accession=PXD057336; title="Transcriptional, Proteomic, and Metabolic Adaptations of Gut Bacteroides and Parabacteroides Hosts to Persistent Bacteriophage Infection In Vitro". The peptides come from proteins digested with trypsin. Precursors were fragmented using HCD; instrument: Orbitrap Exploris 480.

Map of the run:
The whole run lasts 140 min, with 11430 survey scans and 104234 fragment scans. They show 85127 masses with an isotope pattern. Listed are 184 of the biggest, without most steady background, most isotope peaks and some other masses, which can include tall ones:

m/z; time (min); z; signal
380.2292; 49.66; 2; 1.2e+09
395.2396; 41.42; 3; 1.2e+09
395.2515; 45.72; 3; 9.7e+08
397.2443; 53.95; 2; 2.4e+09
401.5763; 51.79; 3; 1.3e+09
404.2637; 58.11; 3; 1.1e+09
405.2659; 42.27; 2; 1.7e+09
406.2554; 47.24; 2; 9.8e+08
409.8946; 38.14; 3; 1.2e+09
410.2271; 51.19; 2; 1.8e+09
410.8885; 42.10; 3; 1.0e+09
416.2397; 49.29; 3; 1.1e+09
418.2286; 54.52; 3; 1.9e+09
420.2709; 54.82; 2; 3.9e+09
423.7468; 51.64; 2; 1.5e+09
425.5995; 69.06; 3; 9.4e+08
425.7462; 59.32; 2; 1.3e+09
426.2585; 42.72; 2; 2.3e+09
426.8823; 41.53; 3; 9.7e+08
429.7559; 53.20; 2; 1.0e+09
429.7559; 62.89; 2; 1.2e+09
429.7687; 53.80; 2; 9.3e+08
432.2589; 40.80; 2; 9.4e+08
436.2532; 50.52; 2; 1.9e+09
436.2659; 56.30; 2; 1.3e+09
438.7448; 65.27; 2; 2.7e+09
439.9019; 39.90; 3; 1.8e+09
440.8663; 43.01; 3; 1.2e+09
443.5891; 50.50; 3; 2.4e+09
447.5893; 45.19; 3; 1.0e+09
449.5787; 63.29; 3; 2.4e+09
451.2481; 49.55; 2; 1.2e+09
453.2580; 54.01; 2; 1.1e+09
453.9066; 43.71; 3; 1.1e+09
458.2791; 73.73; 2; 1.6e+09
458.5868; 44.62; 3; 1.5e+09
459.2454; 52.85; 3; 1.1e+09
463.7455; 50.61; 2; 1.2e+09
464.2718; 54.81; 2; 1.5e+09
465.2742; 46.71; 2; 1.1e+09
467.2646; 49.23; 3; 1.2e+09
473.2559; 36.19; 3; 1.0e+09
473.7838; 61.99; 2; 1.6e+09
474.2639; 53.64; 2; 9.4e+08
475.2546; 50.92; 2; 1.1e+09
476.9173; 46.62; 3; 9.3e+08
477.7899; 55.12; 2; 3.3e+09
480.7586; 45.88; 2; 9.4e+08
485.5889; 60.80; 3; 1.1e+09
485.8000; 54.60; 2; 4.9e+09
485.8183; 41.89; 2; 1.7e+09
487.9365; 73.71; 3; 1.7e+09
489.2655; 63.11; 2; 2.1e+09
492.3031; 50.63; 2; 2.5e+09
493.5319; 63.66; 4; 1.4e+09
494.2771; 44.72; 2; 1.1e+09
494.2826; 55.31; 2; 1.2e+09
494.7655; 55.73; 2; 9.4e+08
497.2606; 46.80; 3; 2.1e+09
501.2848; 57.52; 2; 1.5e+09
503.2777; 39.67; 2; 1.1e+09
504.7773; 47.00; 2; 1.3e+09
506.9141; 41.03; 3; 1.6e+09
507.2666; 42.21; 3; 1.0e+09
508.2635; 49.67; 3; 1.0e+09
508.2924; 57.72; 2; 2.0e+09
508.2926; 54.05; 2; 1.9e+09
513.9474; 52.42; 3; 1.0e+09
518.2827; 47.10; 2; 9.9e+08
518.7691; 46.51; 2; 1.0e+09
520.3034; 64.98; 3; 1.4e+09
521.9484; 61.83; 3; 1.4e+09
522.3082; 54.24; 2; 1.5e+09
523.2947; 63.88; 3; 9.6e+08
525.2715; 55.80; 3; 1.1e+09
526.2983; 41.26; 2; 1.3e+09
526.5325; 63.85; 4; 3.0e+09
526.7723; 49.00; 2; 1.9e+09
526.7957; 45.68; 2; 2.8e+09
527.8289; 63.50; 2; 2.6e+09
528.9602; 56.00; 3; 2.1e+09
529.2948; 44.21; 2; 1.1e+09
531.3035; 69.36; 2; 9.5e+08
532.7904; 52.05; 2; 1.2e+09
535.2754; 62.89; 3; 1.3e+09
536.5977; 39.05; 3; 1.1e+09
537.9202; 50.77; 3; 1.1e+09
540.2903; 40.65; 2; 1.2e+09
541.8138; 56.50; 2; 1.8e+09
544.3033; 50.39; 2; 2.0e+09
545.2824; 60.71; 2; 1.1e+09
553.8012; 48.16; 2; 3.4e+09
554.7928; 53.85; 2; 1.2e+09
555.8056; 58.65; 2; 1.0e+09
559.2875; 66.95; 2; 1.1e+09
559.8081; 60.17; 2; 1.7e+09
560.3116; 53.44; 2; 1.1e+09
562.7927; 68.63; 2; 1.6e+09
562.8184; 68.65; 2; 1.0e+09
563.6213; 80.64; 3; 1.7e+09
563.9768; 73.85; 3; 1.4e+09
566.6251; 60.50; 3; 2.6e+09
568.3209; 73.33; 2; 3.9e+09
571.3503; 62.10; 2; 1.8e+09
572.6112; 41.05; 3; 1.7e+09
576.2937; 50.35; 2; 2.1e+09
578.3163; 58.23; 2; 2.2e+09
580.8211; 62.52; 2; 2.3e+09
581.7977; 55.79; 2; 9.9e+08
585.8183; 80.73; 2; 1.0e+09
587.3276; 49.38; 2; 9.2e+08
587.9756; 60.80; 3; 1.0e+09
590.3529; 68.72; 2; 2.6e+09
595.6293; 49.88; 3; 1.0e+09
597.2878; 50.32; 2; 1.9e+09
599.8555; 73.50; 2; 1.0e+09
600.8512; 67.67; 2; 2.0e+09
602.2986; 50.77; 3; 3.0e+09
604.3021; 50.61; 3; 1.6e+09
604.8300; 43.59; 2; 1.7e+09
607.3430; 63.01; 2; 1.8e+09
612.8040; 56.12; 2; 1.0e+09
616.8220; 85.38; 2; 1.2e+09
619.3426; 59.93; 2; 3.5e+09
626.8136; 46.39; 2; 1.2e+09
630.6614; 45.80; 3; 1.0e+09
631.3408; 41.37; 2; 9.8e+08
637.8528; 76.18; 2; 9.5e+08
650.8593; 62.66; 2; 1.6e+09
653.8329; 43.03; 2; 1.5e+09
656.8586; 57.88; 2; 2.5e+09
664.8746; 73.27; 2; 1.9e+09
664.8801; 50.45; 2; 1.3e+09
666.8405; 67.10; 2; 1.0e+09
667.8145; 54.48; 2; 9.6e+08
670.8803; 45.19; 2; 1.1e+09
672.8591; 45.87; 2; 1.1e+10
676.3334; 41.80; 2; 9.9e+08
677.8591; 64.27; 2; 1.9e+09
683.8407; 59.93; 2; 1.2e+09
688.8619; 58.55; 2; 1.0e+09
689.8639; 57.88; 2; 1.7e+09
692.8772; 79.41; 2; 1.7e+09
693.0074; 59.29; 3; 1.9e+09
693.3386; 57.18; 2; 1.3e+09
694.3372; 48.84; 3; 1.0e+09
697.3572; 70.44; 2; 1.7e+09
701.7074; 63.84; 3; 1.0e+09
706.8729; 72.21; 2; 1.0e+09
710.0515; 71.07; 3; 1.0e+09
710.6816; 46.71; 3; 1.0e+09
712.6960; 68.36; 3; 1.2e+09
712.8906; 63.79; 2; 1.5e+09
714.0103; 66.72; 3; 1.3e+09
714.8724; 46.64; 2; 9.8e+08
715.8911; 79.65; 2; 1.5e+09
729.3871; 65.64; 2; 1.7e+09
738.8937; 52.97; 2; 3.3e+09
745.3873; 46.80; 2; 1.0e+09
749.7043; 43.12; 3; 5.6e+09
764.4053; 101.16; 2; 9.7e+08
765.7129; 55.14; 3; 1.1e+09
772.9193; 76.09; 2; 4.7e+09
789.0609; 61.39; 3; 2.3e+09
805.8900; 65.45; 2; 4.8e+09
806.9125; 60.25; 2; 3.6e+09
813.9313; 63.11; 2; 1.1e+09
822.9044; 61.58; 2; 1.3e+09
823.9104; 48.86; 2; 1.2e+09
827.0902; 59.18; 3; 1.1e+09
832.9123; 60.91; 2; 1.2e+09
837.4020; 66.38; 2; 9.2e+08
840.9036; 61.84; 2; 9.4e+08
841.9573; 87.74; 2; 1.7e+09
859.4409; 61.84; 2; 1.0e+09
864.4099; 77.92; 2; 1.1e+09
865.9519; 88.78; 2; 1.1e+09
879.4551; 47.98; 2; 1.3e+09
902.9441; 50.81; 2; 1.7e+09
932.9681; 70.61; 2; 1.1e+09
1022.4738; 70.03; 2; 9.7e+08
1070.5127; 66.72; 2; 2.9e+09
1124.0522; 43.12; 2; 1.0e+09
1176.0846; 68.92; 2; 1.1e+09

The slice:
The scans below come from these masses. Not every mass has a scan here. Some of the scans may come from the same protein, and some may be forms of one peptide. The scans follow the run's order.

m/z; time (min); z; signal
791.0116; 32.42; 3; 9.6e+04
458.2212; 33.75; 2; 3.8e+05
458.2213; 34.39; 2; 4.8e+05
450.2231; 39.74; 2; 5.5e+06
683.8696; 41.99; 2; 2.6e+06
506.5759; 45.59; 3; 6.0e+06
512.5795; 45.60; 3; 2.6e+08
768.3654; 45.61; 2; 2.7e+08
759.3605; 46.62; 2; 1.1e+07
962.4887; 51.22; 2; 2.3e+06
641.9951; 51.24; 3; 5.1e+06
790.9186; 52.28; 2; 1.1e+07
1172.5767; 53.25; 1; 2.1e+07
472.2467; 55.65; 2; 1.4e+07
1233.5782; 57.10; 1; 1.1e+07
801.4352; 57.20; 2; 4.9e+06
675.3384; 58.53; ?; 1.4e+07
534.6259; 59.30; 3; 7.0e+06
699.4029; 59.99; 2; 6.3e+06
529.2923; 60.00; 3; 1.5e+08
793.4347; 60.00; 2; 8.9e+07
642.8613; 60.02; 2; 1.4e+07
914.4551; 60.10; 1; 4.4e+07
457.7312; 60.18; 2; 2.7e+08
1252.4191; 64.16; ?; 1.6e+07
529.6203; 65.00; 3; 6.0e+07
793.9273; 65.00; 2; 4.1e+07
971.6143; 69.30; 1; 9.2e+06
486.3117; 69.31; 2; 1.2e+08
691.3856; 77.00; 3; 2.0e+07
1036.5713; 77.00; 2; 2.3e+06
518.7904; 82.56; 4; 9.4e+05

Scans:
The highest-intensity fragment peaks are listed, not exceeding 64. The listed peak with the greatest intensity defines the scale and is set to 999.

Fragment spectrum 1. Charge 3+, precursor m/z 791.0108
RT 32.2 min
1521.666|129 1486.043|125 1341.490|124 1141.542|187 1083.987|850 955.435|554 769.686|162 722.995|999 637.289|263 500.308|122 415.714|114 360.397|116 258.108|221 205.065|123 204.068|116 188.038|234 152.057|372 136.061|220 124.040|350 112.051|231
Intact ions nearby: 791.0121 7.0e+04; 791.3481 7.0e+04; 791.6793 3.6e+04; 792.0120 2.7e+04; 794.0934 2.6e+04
Labelled peaks: nothing assigned
Call: no reliable match

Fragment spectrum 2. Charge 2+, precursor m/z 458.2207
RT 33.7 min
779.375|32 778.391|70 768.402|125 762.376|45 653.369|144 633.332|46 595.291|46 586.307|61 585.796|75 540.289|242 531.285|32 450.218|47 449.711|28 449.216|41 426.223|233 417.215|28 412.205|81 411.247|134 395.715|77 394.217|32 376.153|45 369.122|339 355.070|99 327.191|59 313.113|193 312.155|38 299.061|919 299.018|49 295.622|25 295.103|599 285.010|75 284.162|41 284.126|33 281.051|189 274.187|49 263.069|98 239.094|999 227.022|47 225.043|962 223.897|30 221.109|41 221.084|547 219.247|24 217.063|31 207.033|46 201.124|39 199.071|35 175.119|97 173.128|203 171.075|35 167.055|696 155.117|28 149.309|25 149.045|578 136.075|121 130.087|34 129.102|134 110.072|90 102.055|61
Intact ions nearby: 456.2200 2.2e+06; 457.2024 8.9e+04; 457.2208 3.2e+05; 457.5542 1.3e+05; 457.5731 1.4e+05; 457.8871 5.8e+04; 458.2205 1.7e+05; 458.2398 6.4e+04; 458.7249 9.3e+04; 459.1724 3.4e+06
Labelled peaks: 175.119 = y1+, 274.187 = y2+, 411.247 = y3+, 540.289 = y4+, 653.369 = y5+, 327.191 = y5++, 768.402 = y6+, 263.069 = b2+, 376.153 = b3+, 394.217 = y3-NH3+, 199.071 = b2-CH4SO+, 312.155 = b3-CH4SO+, 426.223 = parent-CH4SO++, 449.216 = parent-H2O++, 449.711 = parent-NH3++, 102.055 = imm. E, 110.072 = imm. H
Call: M(+15.99)DIEHVR
How sure: 0.90
Source protein: Galactokinase (galK, A0A412PBX2, Bacteroides intestinalis)

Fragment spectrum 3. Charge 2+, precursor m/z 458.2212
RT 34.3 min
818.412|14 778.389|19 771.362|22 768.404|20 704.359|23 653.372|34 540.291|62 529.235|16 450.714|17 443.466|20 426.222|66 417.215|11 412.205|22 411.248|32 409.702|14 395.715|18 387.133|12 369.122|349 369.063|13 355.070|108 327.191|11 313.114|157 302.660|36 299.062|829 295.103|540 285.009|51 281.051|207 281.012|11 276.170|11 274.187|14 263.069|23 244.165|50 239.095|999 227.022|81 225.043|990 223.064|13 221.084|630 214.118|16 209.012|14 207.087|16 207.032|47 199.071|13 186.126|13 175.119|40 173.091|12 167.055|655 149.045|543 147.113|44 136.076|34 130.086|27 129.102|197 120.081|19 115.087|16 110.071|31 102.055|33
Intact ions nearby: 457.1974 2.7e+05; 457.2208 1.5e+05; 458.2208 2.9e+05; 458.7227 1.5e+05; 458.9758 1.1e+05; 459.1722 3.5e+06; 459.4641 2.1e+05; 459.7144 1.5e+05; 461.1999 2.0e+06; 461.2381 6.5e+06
Same precursor as scan 2. Recurring here: scan 2's b2+, y1+, y2+, y3+, y4+, y5+, y5++ and y6+.
Labelled peaks: 175.119 = y1+, 274.187 = y2+, 411.248 = y3+, 540.291 = y4+, 653.372 = y5+, 327.191 = y5++, 768.404 = y6+, 263.069 = b2+, 199.071 = b2-CH4SO+, 426.222 = parent-CH4SO++, 102.055 = imm. E, 110.071 = imm. H
Call: M(+15.99)DIEHVR
How sure: 0.90
Source protein: Galactokinase (galK, A0A412PBX2, Bacteroides intestinalis)

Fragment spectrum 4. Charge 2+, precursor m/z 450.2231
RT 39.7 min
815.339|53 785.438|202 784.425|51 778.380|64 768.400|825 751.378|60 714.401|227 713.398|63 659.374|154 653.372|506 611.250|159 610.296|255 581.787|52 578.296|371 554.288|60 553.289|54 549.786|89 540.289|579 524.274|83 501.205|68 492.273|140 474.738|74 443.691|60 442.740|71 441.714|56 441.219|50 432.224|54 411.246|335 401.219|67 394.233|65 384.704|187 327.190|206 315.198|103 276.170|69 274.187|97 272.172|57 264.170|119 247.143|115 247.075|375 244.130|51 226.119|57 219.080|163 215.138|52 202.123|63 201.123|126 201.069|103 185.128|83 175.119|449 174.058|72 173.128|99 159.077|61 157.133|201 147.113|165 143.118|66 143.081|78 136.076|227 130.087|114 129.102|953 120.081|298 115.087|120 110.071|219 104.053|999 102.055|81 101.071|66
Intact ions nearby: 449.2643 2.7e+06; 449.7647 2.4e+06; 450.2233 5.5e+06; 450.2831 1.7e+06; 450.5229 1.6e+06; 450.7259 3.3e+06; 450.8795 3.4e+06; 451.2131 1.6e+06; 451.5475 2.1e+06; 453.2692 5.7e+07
Relative to scan 2, the neutral mass is about 16.00 Da lighter. The peaks in common include scan 2's y1+, y2+, y3+, y4+, y5+, y5++ and y6+. Shifted by that mass: that scan's b2+ to 247.075.
Labelled peaks: 175.119 = y1+, 274.187 = y2+, 411.246 = y3+, 540.289 = y4+, 653.372 = y5+, 327.190 = y5++, 768.400 = y6+, 384.704 = y6++, 247.075 = b2+, 751.378 = y6-NH3+, 219.080 = a2+, 441.219 = parent-H2O++, 441.714 = parent-NH3++, 102.055 = imm. E, 104.053 = imm. M, 110.071 = imm. H
Call: MDIEHVR
How sure: 0.99
Source protein: Galactokinase (galK, A0A412PBX2, Bacteroides intestinalis)

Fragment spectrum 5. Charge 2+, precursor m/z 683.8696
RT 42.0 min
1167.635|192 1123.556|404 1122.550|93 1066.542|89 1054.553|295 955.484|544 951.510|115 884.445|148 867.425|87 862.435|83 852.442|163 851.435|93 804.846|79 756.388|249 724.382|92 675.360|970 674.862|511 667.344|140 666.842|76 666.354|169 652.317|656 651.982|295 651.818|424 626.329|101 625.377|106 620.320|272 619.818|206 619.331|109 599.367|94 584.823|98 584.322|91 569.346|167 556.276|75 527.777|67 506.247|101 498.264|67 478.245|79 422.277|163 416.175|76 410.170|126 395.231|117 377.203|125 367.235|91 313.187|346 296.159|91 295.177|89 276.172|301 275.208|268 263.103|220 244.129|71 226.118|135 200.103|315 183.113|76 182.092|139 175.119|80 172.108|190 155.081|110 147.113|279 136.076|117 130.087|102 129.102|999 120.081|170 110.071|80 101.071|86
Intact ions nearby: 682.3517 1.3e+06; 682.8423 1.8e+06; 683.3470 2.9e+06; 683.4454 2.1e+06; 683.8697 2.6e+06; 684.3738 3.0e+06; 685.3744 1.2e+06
Labelled peaks: 147.113 = y1+, 377.203 = y3+, 506.247 = y4+, 619.331 = y5+, 756.388 = y6+, 884.445 = y7+, 955.484 = y8+, 478.245 = y8++, 1054.553 = y9+, 527.777 = y9++, 1167.635 = y10+, 584.322 = y10++, 200.103 = b2+, 313.187 = b3+, 129.102 = y1-H2O+, 130.087 = y1-NH3+, 867.425 = y7-NH3+, 182.092 = b2-H2O+, 295.177 = b3-H2O+, 296.159 = b3-NH3+, 395.231 = b4-NH3+, 101.071 = a1+, 172.108 = a2+, 674.862 = parent-H2O++, 675.360 = parent-NH3++, 110.071 = imm. H, 584.823 = y10++ iso1
Call: QALVAQHLETEK
How sure: 0.99
Source protein: Outer membrane protein beta-barrel domain-containing protein (BILFYP9_05117, A0A6N2XK47, Bacteroides intestinalis)

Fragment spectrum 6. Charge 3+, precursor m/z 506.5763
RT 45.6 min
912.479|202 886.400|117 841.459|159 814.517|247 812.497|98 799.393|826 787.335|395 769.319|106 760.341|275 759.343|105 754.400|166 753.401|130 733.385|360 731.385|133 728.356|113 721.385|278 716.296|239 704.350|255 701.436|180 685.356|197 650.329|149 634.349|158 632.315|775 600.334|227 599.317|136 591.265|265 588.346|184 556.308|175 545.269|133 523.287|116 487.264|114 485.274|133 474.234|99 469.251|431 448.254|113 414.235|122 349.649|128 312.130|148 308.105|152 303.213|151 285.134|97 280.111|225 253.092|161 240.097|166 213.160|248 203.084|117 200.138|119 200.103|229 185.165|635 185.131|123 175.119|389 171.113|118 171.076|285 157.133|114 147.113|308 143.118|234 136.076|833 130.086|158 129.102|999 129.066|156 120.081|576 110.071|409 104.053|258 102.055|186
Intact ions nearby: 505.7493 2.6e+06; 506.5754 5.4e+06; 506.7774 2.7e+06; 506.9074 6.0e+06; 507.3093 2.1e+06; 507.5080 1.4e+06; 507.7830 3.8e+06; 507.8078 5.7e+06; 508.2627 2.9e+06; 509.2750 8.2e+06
Labelled peaks: 175.119 = y1+, 469.251 = y5+, 632.315 = y6+, 731.385 = y7+, 285.134 = b2+, 716.296 = b7+, 787.335 = b8+, 886.400 = b9+, 349.649 = b7-H2O++, 769.319 = b8-H2O+, 759.343 = a8+, 110.071 = imm. H, 120.081 = imm. F, 136.076 = imm. Y
Call: HFDGTTGAVYAS(-18.01)PGR
How sure: 0.35
Alternative assignments: other (prob. 0.65)
Source protein: Galactokinase (galK, A0A412PBX2, Bacteroides intestinalis), if the peptide is right

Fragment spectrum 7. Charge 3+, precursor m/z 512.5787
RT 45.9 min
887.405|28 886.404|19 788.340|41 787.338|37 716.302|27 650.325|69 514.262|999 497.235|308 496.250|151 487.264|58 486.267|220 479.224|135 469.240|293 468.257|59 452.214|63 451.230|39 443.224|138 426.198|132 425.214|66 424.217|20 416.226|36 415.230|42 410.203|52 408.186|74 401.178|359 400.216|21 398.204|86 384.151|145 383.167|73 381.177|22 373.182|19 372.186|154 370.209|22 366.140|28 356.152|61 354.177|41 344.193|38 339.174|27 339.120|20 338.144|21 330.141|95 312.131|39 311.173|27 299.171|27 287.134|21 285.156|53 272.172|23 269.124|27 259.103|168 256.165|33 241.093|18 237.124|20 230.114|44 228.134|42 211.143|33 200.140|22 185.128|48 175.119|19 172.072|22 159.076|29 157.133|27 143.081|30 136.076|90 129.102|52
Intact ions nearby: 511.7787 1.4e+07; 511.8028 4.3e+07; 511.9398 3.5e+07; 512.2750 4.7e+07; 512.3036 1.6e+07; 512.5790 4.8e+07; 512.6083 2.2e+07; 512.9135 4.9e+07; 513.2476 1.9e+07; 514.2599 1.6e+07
Labelled peaks: 175.119 = y1+, 416.226 = y4+, 487.264 = y5+, 650.325 = y6+, 330.141 = b6++, 716.302 = b7+, 787.338 = b8+, 886.404 = b9+, 136.076 = imm. Y
Call: HFDGTTGAVYASPGR
How sure: 0.90
Source protein: Galactokinase (galK, A0A412PBX2, Bacteroides intestinalis)

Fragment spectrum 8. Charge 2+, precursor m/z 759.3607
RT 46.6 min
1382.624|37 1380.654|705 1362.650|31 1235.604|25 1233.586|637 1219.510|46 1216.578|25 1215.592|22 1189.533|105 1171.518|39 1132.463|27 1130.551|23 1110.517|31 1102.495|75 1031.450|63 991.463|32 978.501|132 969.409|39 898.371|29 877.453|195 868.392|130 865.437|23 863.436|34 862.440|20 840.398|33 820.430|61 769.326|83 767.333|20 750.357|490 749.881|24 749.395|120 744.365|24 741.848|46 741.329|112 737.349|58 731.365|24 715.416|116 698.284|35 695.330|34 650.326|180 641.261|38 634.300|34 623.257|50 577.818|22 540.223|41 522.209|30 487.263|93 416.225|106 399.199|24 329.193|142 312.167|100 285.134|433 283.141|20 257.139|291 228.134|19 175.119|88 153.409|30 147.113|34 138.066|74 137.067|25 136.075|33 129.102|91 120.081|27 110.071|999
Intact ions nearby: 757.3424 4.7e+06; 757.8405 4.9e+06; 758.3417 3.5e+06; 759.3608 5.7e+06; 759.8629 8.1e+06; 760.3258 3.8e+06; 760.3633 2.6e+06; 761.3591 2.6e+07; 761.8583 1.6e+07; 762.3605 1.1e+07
Relative to scan 7, this peptide measures about 18.01 Da lighter. Recurring here: that scan's y1+, y4+, y5+ and y6+. Shifted by that mass: that scan's b7+ to 698.284, b8+ to 769.326, b9+ to 868.392.
Labelled peaks: 175.119 = y1+, 329.193 = y3+, 416.225 = y4+, 487.263 = y5+, 650.326 = y6+, 749.395 = y7+, 820.430 = y8+, 877.453 = y9+, 978.501 = y10+, 1233.586 = y13+, 1380.654 = y14+, 285.134 = b2+, 540.223 = b5+, 641.261 = b6+, 698.284 = b7+, 769.326 = b8+, 868.392 = b9+, 1031.450 = b10+, 1102.495 = b11+, 1189.533 = b12+, 312.167 = y3-NH3+, 399.199 = y4-NH3+, 1362.650 = y14-H2O+, 522.209 = b5-H2O+, 623.257 = b6-H2O+, 1171.518 = b12-H2O+, 257.139 = a2+, 741.329 = a8+, 840.398 = a9+, 750.357 = parent-H2O++, 228.134 = int(GAV), 110.071 = imm. H, 120.081 = imm. F, 136.075 = imm. Y
Call: HFD(-18.01)GTTGAVYASPGR
How sure: 0.50
Alternative assignments: HFDGT(-18.01)TGAVYASPGR (prob. 0.40)
Source protein: Galactokinase (galK, A0A412PBX2, Bacteroides intestinalis)

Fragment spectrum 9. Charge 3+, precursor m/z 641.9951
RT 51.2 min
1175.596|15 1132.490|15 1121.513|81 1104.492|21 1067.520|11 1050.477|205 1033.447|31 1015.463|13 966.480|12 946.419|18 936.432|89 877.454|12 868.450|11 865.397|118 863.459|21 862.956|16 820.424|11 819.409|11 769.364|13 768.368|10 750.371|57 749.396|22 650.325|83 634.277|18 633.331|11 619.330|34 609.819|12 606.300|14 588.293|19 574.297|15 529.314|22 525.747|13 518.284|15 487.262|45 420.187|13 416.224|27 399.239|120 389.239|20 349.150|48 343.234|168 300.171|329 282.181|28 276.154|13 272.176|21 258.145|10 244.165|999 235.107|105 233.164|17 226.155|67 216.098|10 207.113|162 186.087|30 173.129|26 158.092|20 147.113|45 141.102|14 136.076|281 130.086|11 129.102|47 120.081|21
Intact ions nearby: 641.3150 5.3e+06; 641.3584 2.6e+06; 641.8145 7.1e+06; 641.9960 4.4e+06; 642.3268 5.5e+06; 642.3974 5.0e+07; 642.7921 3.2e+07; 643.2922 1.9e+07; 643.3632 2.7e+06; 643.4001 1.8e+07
Relative to scan 7, the neutral mass is about 388.25 Da heavier. Recurring here: that scan's y4+, y5+ and y6+. Moved by the same mass: scan 7's b8+ to 1175.596 (b11+ here).
Labelled peaks: 416.224 = y4+, 487.262 = y5+, 650.325 = y6+, 749.396 = y7+, 820.424 = y8+, 877.454 = y9+, 768.368 = y15++, 1175.596 = b11+, 588.293 = b11++, 158.092 = y1-NH3+, 233.164 = a2+, 120.081 = imm. F, 136.076 = imm. Y
Call: FIKHFDGTTGAVYASPGR
How sure: 0.90
Source protein: Galactokinase (galK, A0A412PBX2, Bacteroides intestinalis)
Likely co-fragmented peptide: YANADMTELEK/2 at m/z 642.79, with 147.113 = y1+, 235.107 = b2+, 276.154 = y2+, 349.150 = b3+, 389.239 = y3+, 420.187 = b4+, 518.284 = y4+, 619.330 = y5+, 750.371 = y6+, 865.397 = y7+, 936.432 = y8+, 1050.477 = y9+, 1121.513 = y10+

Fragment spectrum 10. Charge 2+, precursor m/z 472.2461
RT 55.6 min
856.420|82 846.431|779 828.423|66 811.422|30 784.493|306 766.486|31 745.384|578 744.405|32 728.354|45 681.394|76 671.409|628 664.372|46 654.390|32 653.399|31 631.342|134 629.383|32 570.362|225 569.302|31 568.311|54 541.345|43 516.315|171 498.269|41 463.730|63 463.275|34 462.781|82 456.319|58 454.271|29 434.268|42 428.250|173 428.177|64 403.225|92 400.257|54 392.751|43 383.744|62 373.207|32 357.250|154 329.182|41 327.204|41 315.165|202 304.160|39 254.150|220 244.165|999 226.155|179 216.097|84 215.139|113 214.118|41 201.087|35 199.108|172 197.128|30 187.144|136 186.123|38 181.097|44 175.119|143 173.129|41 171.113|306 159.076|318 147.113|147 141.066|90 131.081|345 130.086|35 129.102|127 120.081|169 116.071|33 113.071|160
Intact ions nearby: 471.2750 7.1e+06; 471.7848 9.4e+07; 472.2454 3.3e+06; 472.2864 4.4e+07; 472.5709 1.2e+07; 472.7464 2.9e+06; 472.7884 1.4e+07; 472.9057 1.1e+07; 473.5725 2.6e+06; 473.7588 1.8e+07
Labelled peaks: 175.119 = y1+, 516.315 = y4+, 631.342 = y5+, 216.097 = b2+, 428.177 = b4+, 463.730 = parent-NH3++
Call: TNPDDLLR
How sure: 0.75
Alternative assignments: other (prob. 0.25)
Source protein: RagB/SusD family nutrient uptake outer membrane protein (DW027_20775, A0A415KCB0, Bacteroides xylanisolvens), if the peptide is right
Likely co-fragmented peptide: GTLTNVLPK/2 at m/z 471.78, with 147.113 = y1+, 159.076 = b2+, 244.165 = y2+, 357.250 = y3+, 373.207 = b4+, 456.319 = y4+, 570.362 = y5+, 671.409 = y6+, 784.493 = y7+

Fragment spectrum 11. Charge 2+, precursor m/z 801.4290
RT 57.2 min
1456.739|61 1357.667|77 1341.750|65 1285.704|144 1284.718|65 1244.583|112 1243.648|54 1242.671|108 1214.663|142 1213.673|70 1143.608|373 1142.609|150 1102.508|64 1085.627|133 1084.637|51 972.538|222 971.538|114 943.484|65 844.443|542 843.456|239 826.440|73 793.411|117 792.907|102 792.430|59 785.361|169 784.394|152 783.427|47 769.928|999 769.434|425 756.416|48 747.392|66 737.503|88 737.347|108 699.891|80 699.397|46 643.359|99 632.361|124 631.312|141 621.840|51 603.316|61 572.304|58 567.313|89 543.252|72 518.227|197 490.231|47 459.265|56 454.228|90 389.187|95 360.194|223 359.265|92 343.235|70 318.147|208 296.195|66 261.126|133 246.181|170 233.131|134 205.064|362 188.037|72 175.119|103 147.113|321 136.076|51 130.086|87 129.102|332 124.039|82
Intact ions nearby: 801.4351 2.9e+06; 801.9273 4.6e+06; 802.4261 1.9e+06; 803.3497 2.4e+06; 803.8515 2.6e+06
Labelled peaks: 147.113 = y1+, 246.181 = y2+, 359.265 = y3+, 632.361 = y6+, 843.456 = y8+, 1084.637 = y10+, 1213.673 = y11+, 1284.718 = y12+, 699.397 = y13++, 205.064 = b2+, 318.147 = b3+, 389.187 = b4+, 518.227 = b5+, 631.312 = b6+, 129.102 = y1-H2O+, 130.086 = y1-NH3+, 454.228 = b5-CH4SO+, 567.313 = b6-CH4SO+, 490.231 = a5+, 603.316 = a6+, 769.434 = parent-CH4SO++, 792.430 = parent-H2O++
Call: GM(+15.99)IAEIKPNGTDIVK
How sure: 0.99
Source protein: Galactokinase (galK, A0A412PBX2, Bacteroides intestinalis)

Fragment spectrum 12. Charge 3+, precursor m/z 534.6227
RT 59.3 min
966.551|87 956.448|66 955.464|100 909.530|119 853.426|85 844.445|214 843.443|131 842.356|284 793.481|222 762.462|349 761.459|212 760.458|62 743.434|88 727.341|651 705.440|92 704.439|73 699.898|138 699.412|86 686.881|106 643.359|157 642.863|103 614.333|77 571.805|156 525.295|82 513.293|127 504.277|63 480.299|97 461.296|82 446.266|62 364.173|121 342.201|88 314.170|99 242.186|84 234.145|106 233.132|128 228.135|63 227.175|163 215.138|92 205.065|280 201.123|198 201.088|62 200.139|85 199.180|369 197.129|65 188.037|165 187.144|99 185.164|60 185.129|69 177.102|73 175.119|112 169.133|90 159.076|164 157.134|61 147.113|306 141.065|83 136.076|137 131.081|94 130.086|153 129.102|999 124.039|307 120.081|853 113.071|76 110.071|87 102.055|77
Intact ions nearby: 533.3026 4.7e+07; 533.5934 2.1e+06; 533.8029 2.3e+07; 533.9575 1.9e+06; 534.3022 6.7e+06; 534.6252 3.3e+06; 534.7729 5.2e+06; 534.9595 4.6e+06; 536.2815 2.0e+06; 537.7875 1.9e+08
The same neutral mass as scan 11, in a different charge state, but 2 min later. Recurring here: that scan's b2+, y1+, y8+ and y13++.
Labelled peaks: 147.113 = y1+, 843.443 = y8+, 642.863 = y12++, 699.412 = y13++, 205.065 = b2+, 129.102 = y1-H2O+, 130.086 = y1-NH3+, 141.065 = b2-CH4SO+, 513.293 = parent-CH4SO+++, 102.055 = imm. E, 643.359 = y12++ iso1
Call: GM(+15.99)IAEIKPNGTDIVK
How sure: 0.90
Source protein: Galactokinase (galK, A0A412PBX2, Bacteroides intestinalis)

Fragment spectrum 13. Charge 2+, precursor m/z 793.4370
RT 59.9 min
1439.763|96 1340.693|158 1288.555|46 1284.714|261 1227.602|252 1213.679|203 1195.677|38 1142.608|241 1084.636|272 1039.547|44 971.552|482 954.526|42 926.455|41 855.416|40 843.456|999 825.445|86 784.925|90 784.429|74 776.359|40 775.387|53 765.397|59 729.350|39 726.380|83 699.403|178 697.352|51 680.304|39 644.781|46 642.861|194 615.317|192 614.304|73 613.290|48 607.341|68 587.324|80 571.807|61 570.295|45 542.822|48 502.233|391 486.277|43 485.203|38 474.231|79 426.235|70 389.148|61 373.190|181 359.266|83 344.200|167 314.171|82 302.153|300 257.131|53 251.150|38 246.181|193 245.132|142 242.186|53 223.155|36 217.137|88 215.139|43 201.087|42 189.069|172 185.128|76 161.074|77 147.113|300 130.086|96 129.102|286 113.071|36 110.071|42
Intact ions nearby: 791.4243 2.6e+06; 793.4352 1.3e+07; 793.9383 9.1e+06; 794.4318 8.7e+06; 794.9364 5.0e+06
Compared with scan 11, the neutral mass is about 15.98 Da lighter. The peaks in common include scan 11's y1+, y2+, y3+, y8+, y10+, y11+, y12+ and y13++. Shifted by that mass: scan 11's b5+ to 502.233, b6+ to 615.317.
Labelled peaks: 147.113 = y1+, 246.181 = y2+, 359.266 = y3+, 843.456 = y8+, 971.552 = y9+, 486.277 = y9++, 1084.636 = y10+, 542.822 = y10++, 1213.679 = y11+, 607.341 = y11++, 1284.714 = y12+, 642.861 = y12++, 699.403 = y13++, 189.069 = b2+, 302.153 = b3+, 373.190 = b4+, 502.233 = b5+, 615.317 = b6+, 1227.602 = b12+, 614.304 = b12++, 1340.693 = b13+, 1439.763 = b14+, 129.102 = y1-H2O+, 130.086 = y1-NH3+, 825.445 = y8-H2O+, 1195.677 = y11-H2O+, 726.380 = b7-NH3+, 161.074 = a2+, 587.324 = a6+, 784.429 = parent-H2O++, 784.925 = parent-NH3++, 185.128 = int(IA), 201.087 = int(AE), 217.137 = int(MI-CO), 242.186 = int(IK), 245.132 = int(MI), 314.171 = int(IAE)
Call: GMIAEIKPNGTDIVK
How sure: 0.99
Source protein: Galactokinase (galK, A0A412PBX2, Bacteroides intestinalis)

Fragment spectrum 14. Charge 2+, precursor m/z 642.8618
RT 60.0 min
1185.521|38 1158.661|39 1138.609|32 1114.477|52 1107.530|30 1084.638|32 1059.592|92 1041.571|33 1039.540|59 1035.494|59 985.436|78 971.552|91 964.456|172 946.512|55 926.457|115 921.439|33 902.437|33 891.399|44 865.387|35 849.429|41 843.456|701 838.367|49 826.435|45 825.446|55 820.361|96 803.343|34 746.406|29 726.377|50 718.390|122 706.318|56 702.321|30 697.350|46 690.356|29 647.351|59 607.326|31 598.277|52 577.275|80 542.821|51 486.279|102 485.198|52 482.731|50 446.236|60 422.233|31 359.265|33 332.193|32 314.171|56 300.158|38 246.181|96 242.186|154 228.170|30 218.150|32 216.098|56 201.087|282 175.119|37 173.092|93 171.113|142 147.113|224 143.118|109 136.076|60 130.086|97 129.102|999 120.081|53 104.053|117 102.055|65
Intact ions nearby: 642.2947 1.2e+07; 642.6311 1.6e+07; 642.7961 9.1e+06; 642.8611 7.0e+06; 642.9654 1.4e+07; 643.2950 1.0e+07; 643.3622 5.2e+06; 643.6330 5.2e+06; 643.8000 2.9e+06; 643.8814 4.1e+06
Relative to scan 13, the neutral mass is about 301.15 Da lighter. The two peak together, so the shorter may have broken off the longer in the ion source. Recurring here: that scan's y1+, y2+, y3+, y8+, y9+, y9++, y10+ and y10++. Moved by the same mass: scan 13's b5+ to 201.087 (b2+ here), b6+ to 314.171 (b3+ here), b12+ to 926.457 (b9+ here), b13+ to 1039.540 (b10+ here), b14+ to 1138.609 (b11+ here).
Labelled peaks: 147.113 = y1+, 246.181 = y2+, 359.265 = y3+, 746.406 = y7+, 843.456 = y8+, 422.233 = y8++, 971.552 = y9+, 486.279 = y9++, 1084.638 = y10+, 542.821 = y10++, 201.087 = b2+, 314.171 = b3+, 926.457 = b9+, 1039.540 = b10+, 1138.609 = b11+, 129.102 = y1-H2O+, 130.086 = y1-NH3+, 228.170 = y2-H2O+, 825.446 = y8-H2O+, 826.435 = y8-NH3+, 173.092 = a2+, 485.198 = int(PNGTD), 102.055 = imm. E
Call: AEIKPNGTDIVK
How sure: 0.99
Source protein: Galactokinase (galK, A0A412PBX2, Bacteroides intestinalis)

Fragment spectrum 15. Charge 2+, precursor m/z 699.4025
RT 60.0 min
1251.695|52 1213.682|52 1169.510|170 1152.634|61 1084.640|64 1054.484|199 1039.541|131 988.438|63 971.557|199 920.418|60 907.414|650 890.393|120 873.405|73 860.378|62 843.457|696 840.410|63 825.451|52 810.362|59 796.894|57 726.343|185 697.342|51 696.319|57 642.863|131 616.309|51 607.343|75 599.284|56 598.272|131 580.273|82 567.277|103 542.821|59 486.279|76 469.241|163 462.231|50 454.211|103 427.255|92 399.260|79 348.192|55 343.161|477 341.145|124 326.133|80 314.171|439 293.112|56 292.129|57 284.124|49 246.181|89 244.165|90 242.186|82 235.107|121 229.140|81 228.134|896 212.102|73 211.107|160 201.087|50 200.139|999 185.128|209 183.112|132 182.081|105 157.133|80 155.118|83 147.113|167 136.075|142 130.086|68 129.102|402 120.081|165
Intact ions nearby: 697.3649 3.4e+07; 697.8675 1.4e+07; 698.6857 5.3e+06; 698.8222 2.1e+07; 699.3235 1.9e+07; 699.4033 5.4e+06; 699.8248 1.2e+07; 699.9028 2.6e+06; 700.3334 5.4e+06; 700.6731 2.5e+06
Compared with scan 14, the neutral mass is about 113.08 Da heavier. The two peak together, so the shorter may have broken off the longer in the ion source. Recurring here: that scan's y1+, y2+, y8+, y9+, y9++, y10+ and y10++. Shifted by that mass: scan 14's b2+ to 314.171 (b3+ here), b3+ to 427.255 (b4+ here), b9+ to 1039.541 (b10+ here), b10+ to 1152.634 (b11+ here), b11+ to 1251.695 (b12+ here).
Labelled peaks: 147.113 = y1+, 246.181 = y2+, 843.457 = y8+, 971.557 = y9+, 486.279 = y9++, 1084.640 = y10+, 542.821 = y10++, 1213.682 = y11+, 607.343 = y11++, 642.863 = y12++, 185.128 = b2+, 314.171 = b3+, 427.255 = b4+, 1039.541 = b10+, 1152.634 = b11+, 1251.695 = b12+, 129.102 = y1-H2O+, 130.086 = y1-NH3+, 825.451 = y8-H2O+, 157.133 = a2+, 399.260 = a4+
Call: IAEIKPNGTDIVK
How sure: 0.99
Source protein: Galactokinase (galK, A0A412PBX2, Bacteroides intestinalis)

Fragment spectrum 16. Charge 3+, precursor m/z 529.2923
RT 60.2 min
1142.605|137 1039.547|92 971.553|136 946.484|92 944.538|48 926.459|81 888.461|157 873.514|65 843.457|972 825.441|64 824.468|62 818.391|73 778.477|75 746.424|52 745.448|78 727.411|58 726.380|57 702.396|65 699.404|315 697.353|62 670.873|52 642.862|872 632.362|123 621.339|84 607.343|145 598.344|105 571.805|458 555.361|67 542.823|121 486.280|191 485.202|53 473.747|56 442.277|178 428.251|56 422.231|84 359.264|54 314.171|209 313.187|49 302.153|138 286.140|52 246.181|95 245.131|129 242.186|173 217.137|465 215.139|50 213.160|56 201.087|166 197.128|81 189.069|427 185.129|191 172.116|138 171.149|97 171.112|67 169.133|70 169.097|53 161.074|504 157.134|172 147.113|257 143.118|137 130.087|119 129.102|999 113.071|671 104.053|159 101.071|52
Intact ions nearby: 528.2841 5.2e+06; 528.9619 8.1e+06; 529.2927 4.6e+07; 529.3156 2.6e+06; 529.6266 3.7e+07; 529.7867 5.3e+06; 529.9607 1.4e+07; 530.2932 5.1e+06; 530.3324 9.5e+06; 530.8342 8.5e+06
Same neutral mass as scan 13, at another charge and at about the same time. Shared peaks include that scan's y3+, y8+, y9+, y9++, y10++, y11++, y12++ and y13++.
Labelled peaks: 147.113 = y1+, 246.181 = y2+, 359.264 = y3+, 632.362 = y6+, 843.457 = y8+, 422.231 = y8++, 971.553 = y9+, 486.280 = y9++, 542.823 = y10++, 607.343 = y11++, 642.862 = y12++, 699.404 = y13++, 189.069 = b2+, 302.153 = b3+, 129.102 = y1-H2O+, 130.087 = y1-NH3+, 825.441 = y8-H2O+, 598.344 = y11-H2O++, 726.380 = b7-NH3+, 161.074 = a2+, 157.134 = int(IA-CO), 185.129 = int(IA), 201.087 = int(AE), 213.160 = int(IV), 217.137 = int(MI-CO), 242.186 = int(IK), 245.131 = int(MI), 314.171 = int(IAE), 485.202 = int(PNGTD), 104.053 = imm. M
Call: GMIAEIKPNGTDIVK
How sure: 0.99
Source protein: Galactokinase (galK, A0A412PBX2, Bacteroides intestinalis)
Likely co-fragmented peptide: AVDAM(+15.99)IPIGR/2 at m/z 529.79, with 171.112 = b2+, 286.140 = b3+, 442.277 = y4+, 555.361 = y5+, 702.396 = y6+, 888.461 = y8+

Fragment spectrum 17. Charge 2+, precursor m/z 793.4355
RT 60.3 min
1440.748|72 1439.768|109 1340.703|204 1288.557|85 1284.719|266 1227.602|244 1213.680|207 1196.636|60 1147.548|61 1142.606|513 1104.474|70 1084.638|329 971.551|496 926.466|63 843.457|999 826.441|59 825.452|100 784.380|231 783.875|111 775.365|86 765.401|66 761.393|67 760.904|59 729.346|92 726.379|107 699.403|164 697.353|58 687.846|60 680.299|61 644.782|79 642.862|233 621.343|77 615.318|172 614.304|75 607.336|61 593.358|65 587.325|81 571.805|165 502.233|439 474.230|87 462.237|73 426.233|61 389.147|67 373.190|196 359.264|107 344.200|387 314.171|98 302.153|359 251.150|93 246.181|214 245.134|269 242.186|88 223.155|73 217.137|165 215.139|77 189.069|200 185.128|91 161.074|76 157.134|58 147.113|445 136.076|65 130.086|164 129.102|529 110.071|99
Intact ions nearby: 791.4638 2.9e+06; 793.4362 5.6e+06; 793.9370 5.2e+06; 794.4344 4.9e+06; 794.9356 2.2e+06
The same neutral mass as scan 16, at another charge and at about the same time. Shared peaks include scan 16's b3+, y1+, y2+, y3+, y8+, y9+, y12++ and y13++.
Labelled peaks: 147.113 = y1+, 246.181 = y2+, 359.264 = y3+, 843.457 = y8+, 971.551 = y9+, 1084.638 = y10+, 1213.680 = y11+, 1284.719 = y12+, 642.862 = y12++, 699.403 = y13++, 189.069 = b2+, 302.153 = b3+, 373.190 = b4+, 502.233 = b5+, 615.318 = b6+, 1227.602 = b12+, 614.304 = b12++, 1439.768 = b14+, 129.102 = y1-H2O+, 130.086 = y1-NH3+, 825.452 = y8-H2O+, 726.379 = b7-NH3+, 161.074 = a2+, 587.325 = a6+, 157.134 = int(IA-CO), 185.128 = int(IA), 217.137 = int(MI-CO), 242.186 = int(IK), 245.134 = int(MI), 314.171 = int(IAE)
Call: GMIAEIKPNGTDIVK
How sure: 0.99
Source protein: Galactokinase (galK, A0A412PBX2, Bacteroides intestinalis)

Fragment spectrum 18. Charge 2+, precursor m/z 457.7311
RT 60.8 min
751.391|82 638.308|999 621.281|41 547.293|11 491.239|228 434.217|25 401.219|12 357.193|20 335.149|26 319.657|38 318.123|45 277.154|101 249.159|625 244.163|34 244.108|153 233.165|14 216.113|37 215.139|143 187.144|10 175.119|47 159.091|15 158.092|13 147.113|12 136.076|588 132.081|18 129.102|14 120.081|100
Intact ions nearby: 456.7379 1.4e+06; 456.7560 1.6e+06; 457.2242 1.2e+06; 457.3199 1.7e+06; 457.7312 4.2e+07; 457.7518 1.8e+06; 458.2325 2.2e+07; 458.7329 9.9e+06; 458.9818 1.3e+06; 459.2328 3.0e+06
Labelled peaks: 175.119 = y1+, 335.149 = y2+, 434.217 = y3+, 491.239 = y4+, 638.308 = y5+, 319.657 = y5++, 751.391 = y6+, 277.154 = b2+, 158.092 = y1-NH3+, 318.123 = y2-NH3+, 621.281 = y5-NH3+, 249.159 = a2+, 120.081 = imm. F, 136.076 = imm. Y
Call: YIFGVC(+57.02)R
How sure: 0.99
Source protein: Galactokinase (galK, A0A412PBX2, Bacteroides intestinalis)

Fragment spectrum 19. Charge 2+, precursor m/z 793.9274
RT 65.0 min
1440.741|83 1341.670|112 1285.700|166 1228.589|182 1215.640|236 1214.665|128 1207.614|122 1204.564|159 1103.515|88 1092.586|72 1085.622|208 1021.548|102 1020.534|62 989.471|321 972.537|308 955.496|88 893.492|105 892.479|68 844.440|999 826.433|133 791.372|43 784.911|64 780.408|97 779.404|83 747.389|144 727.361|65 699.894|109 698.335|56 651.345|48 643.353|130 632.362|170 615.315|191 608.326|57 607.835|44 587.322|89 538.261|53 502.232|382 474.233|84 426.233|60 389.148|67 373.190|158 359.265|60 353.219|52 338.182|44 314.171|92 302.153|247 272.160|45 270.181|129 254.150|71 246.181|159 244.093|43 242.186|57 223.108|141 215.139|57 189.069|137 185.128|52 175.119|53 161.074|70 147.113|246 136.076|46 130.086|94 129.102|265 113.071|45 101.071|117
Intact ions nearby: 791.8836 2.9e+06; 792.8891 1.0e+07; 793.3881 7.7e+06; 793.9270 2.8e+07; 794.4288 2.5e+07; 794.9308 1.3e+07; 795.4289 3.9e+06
Relative to scan 13, this peptide measures about 0.98 Da heavier. Shared peaks include scan 13's b2+, b3+, b4+, b5+, b6+, y1+, y2+ and y3+. Moved by the same mass: scan 13's b12+ to 1228.589, b13+ to 1341.670, b14+ to 1440.741, y8+ to 844.440, y9+ to 972.537.
Labelled peaks: 147.113 = y1+, 246.181 = y2+, 359.265 = y3+, 632.362 = y6+, 747.389 = y7+, 844.440 = y8+, 972.537 = y9+, 1085.622 = y10+, 1214.665 = y11+, 607.835 = y11++, 1285.700 = y12+, 643.353 = y12++, 699.894 = y13++, 189.069 = b2+, 302.153 = b3+, 373.190 = b4+, 502.232 = b5+, 615.315 = b6+, 955.496 = b9+, 1228.589 = b12+, 1341.670 = b13+, 1440.741 = b14+, 129.102 = y1-H2O+, 130.086 = y1-NH3+, 826.433 = y8-H2O+, 161.074 = a2+, 587.322 = a6+, 185.128 = int(IA), 242.186 = int(IK), 314.171 = int(IAE)
Call: GMIAEIKPN(+0.98)GTDIVK
How sure: 0.99
Source protein: Galactokinase (galK, A0A412PBX2, Bacteroides intestinalis)

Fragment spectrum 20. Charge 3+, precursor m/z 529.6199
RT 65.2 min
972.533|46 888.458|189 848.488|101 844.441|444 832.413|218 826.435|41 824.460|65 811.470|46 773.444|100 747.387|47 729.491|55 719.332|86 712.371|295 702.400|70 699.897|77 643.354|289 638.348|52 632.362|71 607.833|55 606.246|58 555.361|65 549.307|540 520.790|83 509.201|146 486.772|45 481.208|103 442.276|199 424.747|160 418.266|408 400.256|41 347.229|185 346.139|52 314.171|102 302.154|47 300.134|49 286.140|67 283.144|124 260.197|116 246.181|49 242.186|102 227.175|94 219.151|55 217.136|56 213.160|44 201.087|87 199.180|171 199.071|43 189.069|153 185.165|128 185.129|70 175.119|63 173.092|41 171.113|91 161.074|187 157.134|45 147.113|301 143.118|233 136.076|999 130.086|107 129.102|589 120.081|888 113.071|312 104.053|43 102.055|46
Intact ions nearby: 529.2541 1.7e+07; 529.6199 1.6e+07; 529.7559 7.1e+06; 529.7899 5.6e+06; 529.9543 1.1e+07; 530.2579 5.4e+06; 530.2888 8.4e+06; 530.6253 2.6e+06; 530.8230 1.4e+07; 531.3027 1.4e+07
Same neutral mass as scan 19, at another charge and at about the same time. Shared peaks include scan 19's y2+, y6+, y7+, y8+, y9+, y11++, y12++ and y13++.
Labelled peaks: 147.113 = y1+, 246.181 = y2+, 632.362 = y6+, 747.387 = y7+, 844.441 = y8+, 972.533 = y9+, 486.772 = y9++, 607.833 = y11++, 643.354 = y12++, 699.897 = y13++, 189.069 = b2+, 302.154 = b3+, 129.102 = y1-H2O+, 130.086 = y1-NH3+, 826.435 = y8-H2O+, 161.074 = a2+, 314.171 = int(IAE), 102.055 = imm. E, 104.053 = imm. M
Call: GMIAEIKPN(+0.98)GTDIVK
How sure: 0.99
Source protein: Galactokinase (galK, A0A412PBX2, Bacteroides intestinalis)

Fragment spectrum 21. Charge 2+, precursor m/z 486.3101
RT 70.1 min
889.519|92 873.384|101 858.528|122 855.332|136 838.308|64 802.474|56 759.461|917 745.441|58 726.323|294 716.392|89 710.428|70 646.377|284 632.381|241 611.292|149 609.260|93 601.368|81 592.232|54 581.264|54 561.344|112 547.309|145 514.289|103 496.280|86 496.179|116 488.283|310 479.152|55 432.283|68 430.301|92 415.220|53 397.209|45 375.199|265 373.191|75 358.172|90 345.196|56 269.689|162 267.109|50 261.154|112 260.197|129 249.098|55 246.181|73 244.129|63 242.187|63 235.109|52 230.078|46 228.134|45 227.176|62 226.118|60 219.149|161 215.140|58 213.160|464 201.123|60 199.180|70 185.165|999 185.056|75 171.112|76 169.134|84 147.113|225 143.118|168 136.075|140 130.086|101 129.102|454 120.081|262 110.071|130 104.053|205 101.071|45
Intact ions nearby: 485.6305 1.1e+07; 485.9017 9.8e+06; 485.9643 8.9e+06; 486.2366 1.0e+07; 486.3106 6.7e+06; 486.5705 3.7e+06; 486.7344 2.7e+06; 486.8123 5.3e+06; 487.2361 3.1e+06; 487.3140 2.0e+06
Labelled peaks: 147.113 = y1+, 246.181 = y2+, 432.283 = y4+, 547.309 = y5+, 646.377 = y6+, 759.461 = y7+, 858.528 = y8+, 213.160 = b2+, 129.102 = y1-H2O+, 130.086 = y1-NH3+, 185.165 = a2+, 415.220 = int(LVDS)
Call: LVLVDSVVK
How sure: 0.99
Source protein: Galactokinase (galK, A0A412PBX2, Bacteroides intestinalis)
Likely co-fragmented peptide: DNEHLMDLLNNK/3 at m/z 485.90, with 230.078 = b2+, 261.154 = y2+, 375.199 = y3+, 488.283 = y4+, 496.179 = b4+, 601.368 = y5+, 609.260 = b5+, 716.392 = y6+, 855.332 = b7+

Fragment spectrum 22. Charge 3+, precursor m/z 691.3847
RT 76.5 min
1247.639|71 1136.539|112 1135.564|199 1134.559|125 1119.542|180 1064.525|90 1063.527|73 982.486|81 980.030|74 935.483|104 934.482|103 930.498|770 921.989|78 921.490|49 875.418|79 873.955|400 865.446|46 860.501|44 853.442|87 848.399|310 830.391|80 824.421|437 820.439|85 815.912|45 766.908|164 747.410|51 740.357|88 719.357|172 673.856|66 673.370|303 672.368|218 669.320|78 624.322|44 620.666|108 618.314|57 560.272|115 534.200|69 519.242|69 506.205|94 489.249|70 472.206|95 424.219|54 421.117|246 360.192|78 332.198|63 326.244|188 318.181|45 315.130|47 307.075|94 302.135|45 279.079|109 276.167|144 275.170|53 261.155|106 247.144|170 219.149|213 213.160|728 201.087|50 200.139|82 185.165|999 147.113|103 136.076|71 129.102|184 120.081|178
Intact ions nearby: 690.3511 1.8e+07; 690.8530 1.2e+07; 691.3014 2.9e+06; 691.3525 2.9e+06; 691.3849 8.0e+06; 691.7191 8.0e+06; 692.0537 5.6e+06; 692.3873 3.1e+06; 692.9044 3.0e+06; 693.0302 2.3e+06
Labelled peaks: 147.113 = y1+, 261.155 = y2+, 424.219 = y3+, 669.320 = y6+, 740.357 = y7+, 853.442 = y8+, 982.486 = y9+, 1119.542 = y10+, 560.272 = y10++, 1247.639 = y11+, 624.322 = y11++, 673.856 = y12++, 766.908 = y14++, 824.421 = y15++, 873.955 = y16++, 930.498 = y17++, 620.666 = y17+++, 980.030 = y18++, 213.160 = b2+, 326.244 = b3+, 129.102 = y1-H2O+, 815.912 = y15-NH3++, 865.446 = y16-NH3++, 921.490 = y17-H2O++, 921.989 = y17-NH3++, 185.165 = a2+, 302.135 = int(VDS), 136.076 = imm. Y
Call: LVLVDSVVKHELASSAYNK
How sure: 0.99
Source protein: Galactokinase (galK, A0A412PBX2, Bacteroides intestinalis)

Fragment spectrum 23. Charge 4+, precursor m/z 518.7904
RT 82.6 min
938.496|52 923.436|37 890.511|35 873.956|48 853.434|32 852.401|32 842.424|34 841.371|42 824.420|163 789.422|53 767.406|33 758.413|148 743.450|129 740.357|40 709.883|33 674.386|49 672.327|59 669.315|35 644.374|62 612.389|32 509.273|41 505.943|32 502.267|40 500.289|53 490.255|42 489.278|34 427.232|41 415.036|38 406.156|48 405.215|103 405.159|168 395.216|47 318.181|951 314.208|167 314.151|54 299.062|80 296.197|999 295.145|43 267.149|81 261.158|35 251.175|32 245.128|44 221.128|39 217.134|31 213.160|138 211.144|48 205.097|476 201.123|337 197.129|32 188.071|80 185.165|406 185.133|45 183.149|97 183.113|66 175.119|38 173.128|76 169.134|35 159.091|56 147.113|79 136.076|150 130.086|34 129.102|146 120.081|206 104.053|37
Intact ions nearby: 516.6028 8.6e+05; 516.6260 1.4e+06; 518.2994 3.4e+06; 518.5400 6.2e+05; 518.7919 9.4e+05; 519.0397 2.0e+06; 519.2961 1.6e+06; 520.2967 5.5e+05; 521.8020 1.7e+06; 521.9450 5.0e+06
The same neutral mass as scan 22, in a different charge state, but 6 min later. The peaks in common include scan 22's b2+, y1+, y2+, y6+, y7+, y8+, y15++ and y16++.
Labelled peaks: 147.113 = y1+, 261.158 = y2+, 669.315 = y6+, 740.357 = y7+, 853.434 = y8+, 824.420 = y15++, 873.956 = y16++, 213.160 = b2+, 129.102 = y1-H2O+, 130.086 = y1-NH3+, 185.165 = a2+, 136.076 = imm. Y
Call: LVLVDSVVKHELASSAYNK
How sure: 0.90
Source protein: Galactokinase (galK, A0A412PBX2, Bacteroides intestinalis)

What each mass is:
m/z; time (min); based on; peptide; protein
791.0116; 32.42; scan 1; unlabelled; -
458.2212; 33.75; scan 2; M(+15.99)DIEHVR; galK
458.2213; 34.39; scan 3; M(+15.99)DIEHVR; galK
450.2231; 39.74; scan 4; MDIEHVR; galK
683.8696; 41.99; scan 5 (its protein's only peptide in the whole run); QALVAQHLETEK; Outer membrane protein beta-barrel domain-containing protein (A0A6N2XK47) (rests on one peptide)
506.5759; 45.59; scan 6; HFDGTTGAVYAS(-18.01)PGR (only a guess); galK, if the peptide is right
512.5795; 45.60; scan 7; HFDGTTGAVYASPGR; galK
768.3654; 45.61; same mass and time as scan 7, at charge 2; HFDGTTGAVYASPGR; galK
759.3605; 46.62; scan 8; HFD(-18.01)GTTGAVYASPGR (site uncertain); galK
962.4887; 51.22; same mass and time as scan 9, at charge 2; FIKHFDGTTGAVYASPGR; galK
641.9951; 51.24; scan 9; FIKHFDGTTGAVYASPGR; galK
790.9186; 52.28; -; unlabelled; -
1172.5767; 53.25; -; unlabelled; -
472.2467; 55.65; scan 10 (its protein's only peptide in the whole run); TNPDDLLR (uncertain); RagB/SusD family nutrient uptake outer membrane protein (A0A415KCB0), if the peptide is right (rests on one peptide)
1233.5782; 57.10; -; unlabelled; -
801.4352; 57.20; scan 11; GM(+15.99)IAEIKPNGTDIVK; galK
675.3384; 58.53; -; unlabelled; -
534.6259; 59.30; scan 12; GM(+15.99)IAEIKPNGTDIVK; galK
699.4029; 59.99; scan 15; IAEIKPNGTDIVK; galK
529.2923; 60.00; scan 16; GMIAEIKPNGTDIVK; galK
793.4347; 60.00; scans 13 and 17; GMIAEIKPNGTDIVK; galK
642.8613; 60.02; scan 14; AEIKPNGTDIVK; galK
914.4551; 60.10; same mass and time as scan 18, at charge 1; YIFGVC(+57.02)R; galK
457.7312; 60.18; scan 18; YIFGVC(+57.02)R; galK
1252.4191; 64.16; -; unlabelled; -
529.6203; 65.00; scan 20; GMIAEIKPN(+0.98)GTDIVK; galK
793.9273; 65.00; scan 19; GMIAEIKPN(+0.98)GTDIVK; galK
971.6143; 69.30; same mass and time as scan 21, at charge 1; LVLVDSVVK; galK
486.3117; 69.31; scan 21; LVLVDSVVK; galK
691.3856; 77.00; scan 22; LVLVDSVVKHELASSAYNK; galK
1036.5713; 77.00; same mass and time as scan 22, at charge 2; LVLVDSVVKHELASSAYNK; galK
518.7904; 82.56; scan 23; LVLVDSVVKHELASSAYNK; galK

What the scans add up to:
- Scans 2, 3, 4, 7, 8, 9, 11, 12, 13, 14, 15, 16, 17, 18, 19, 20, 21, 22 and 23: 9 peptides of Galactokinase (galK, A0A412PBX2, Bacteroides intestinalis). These scans cover residues 1-7, 10-27, 50-64, 91-97 and 205-223 of its 384 residues. Scan 6 may belong here too.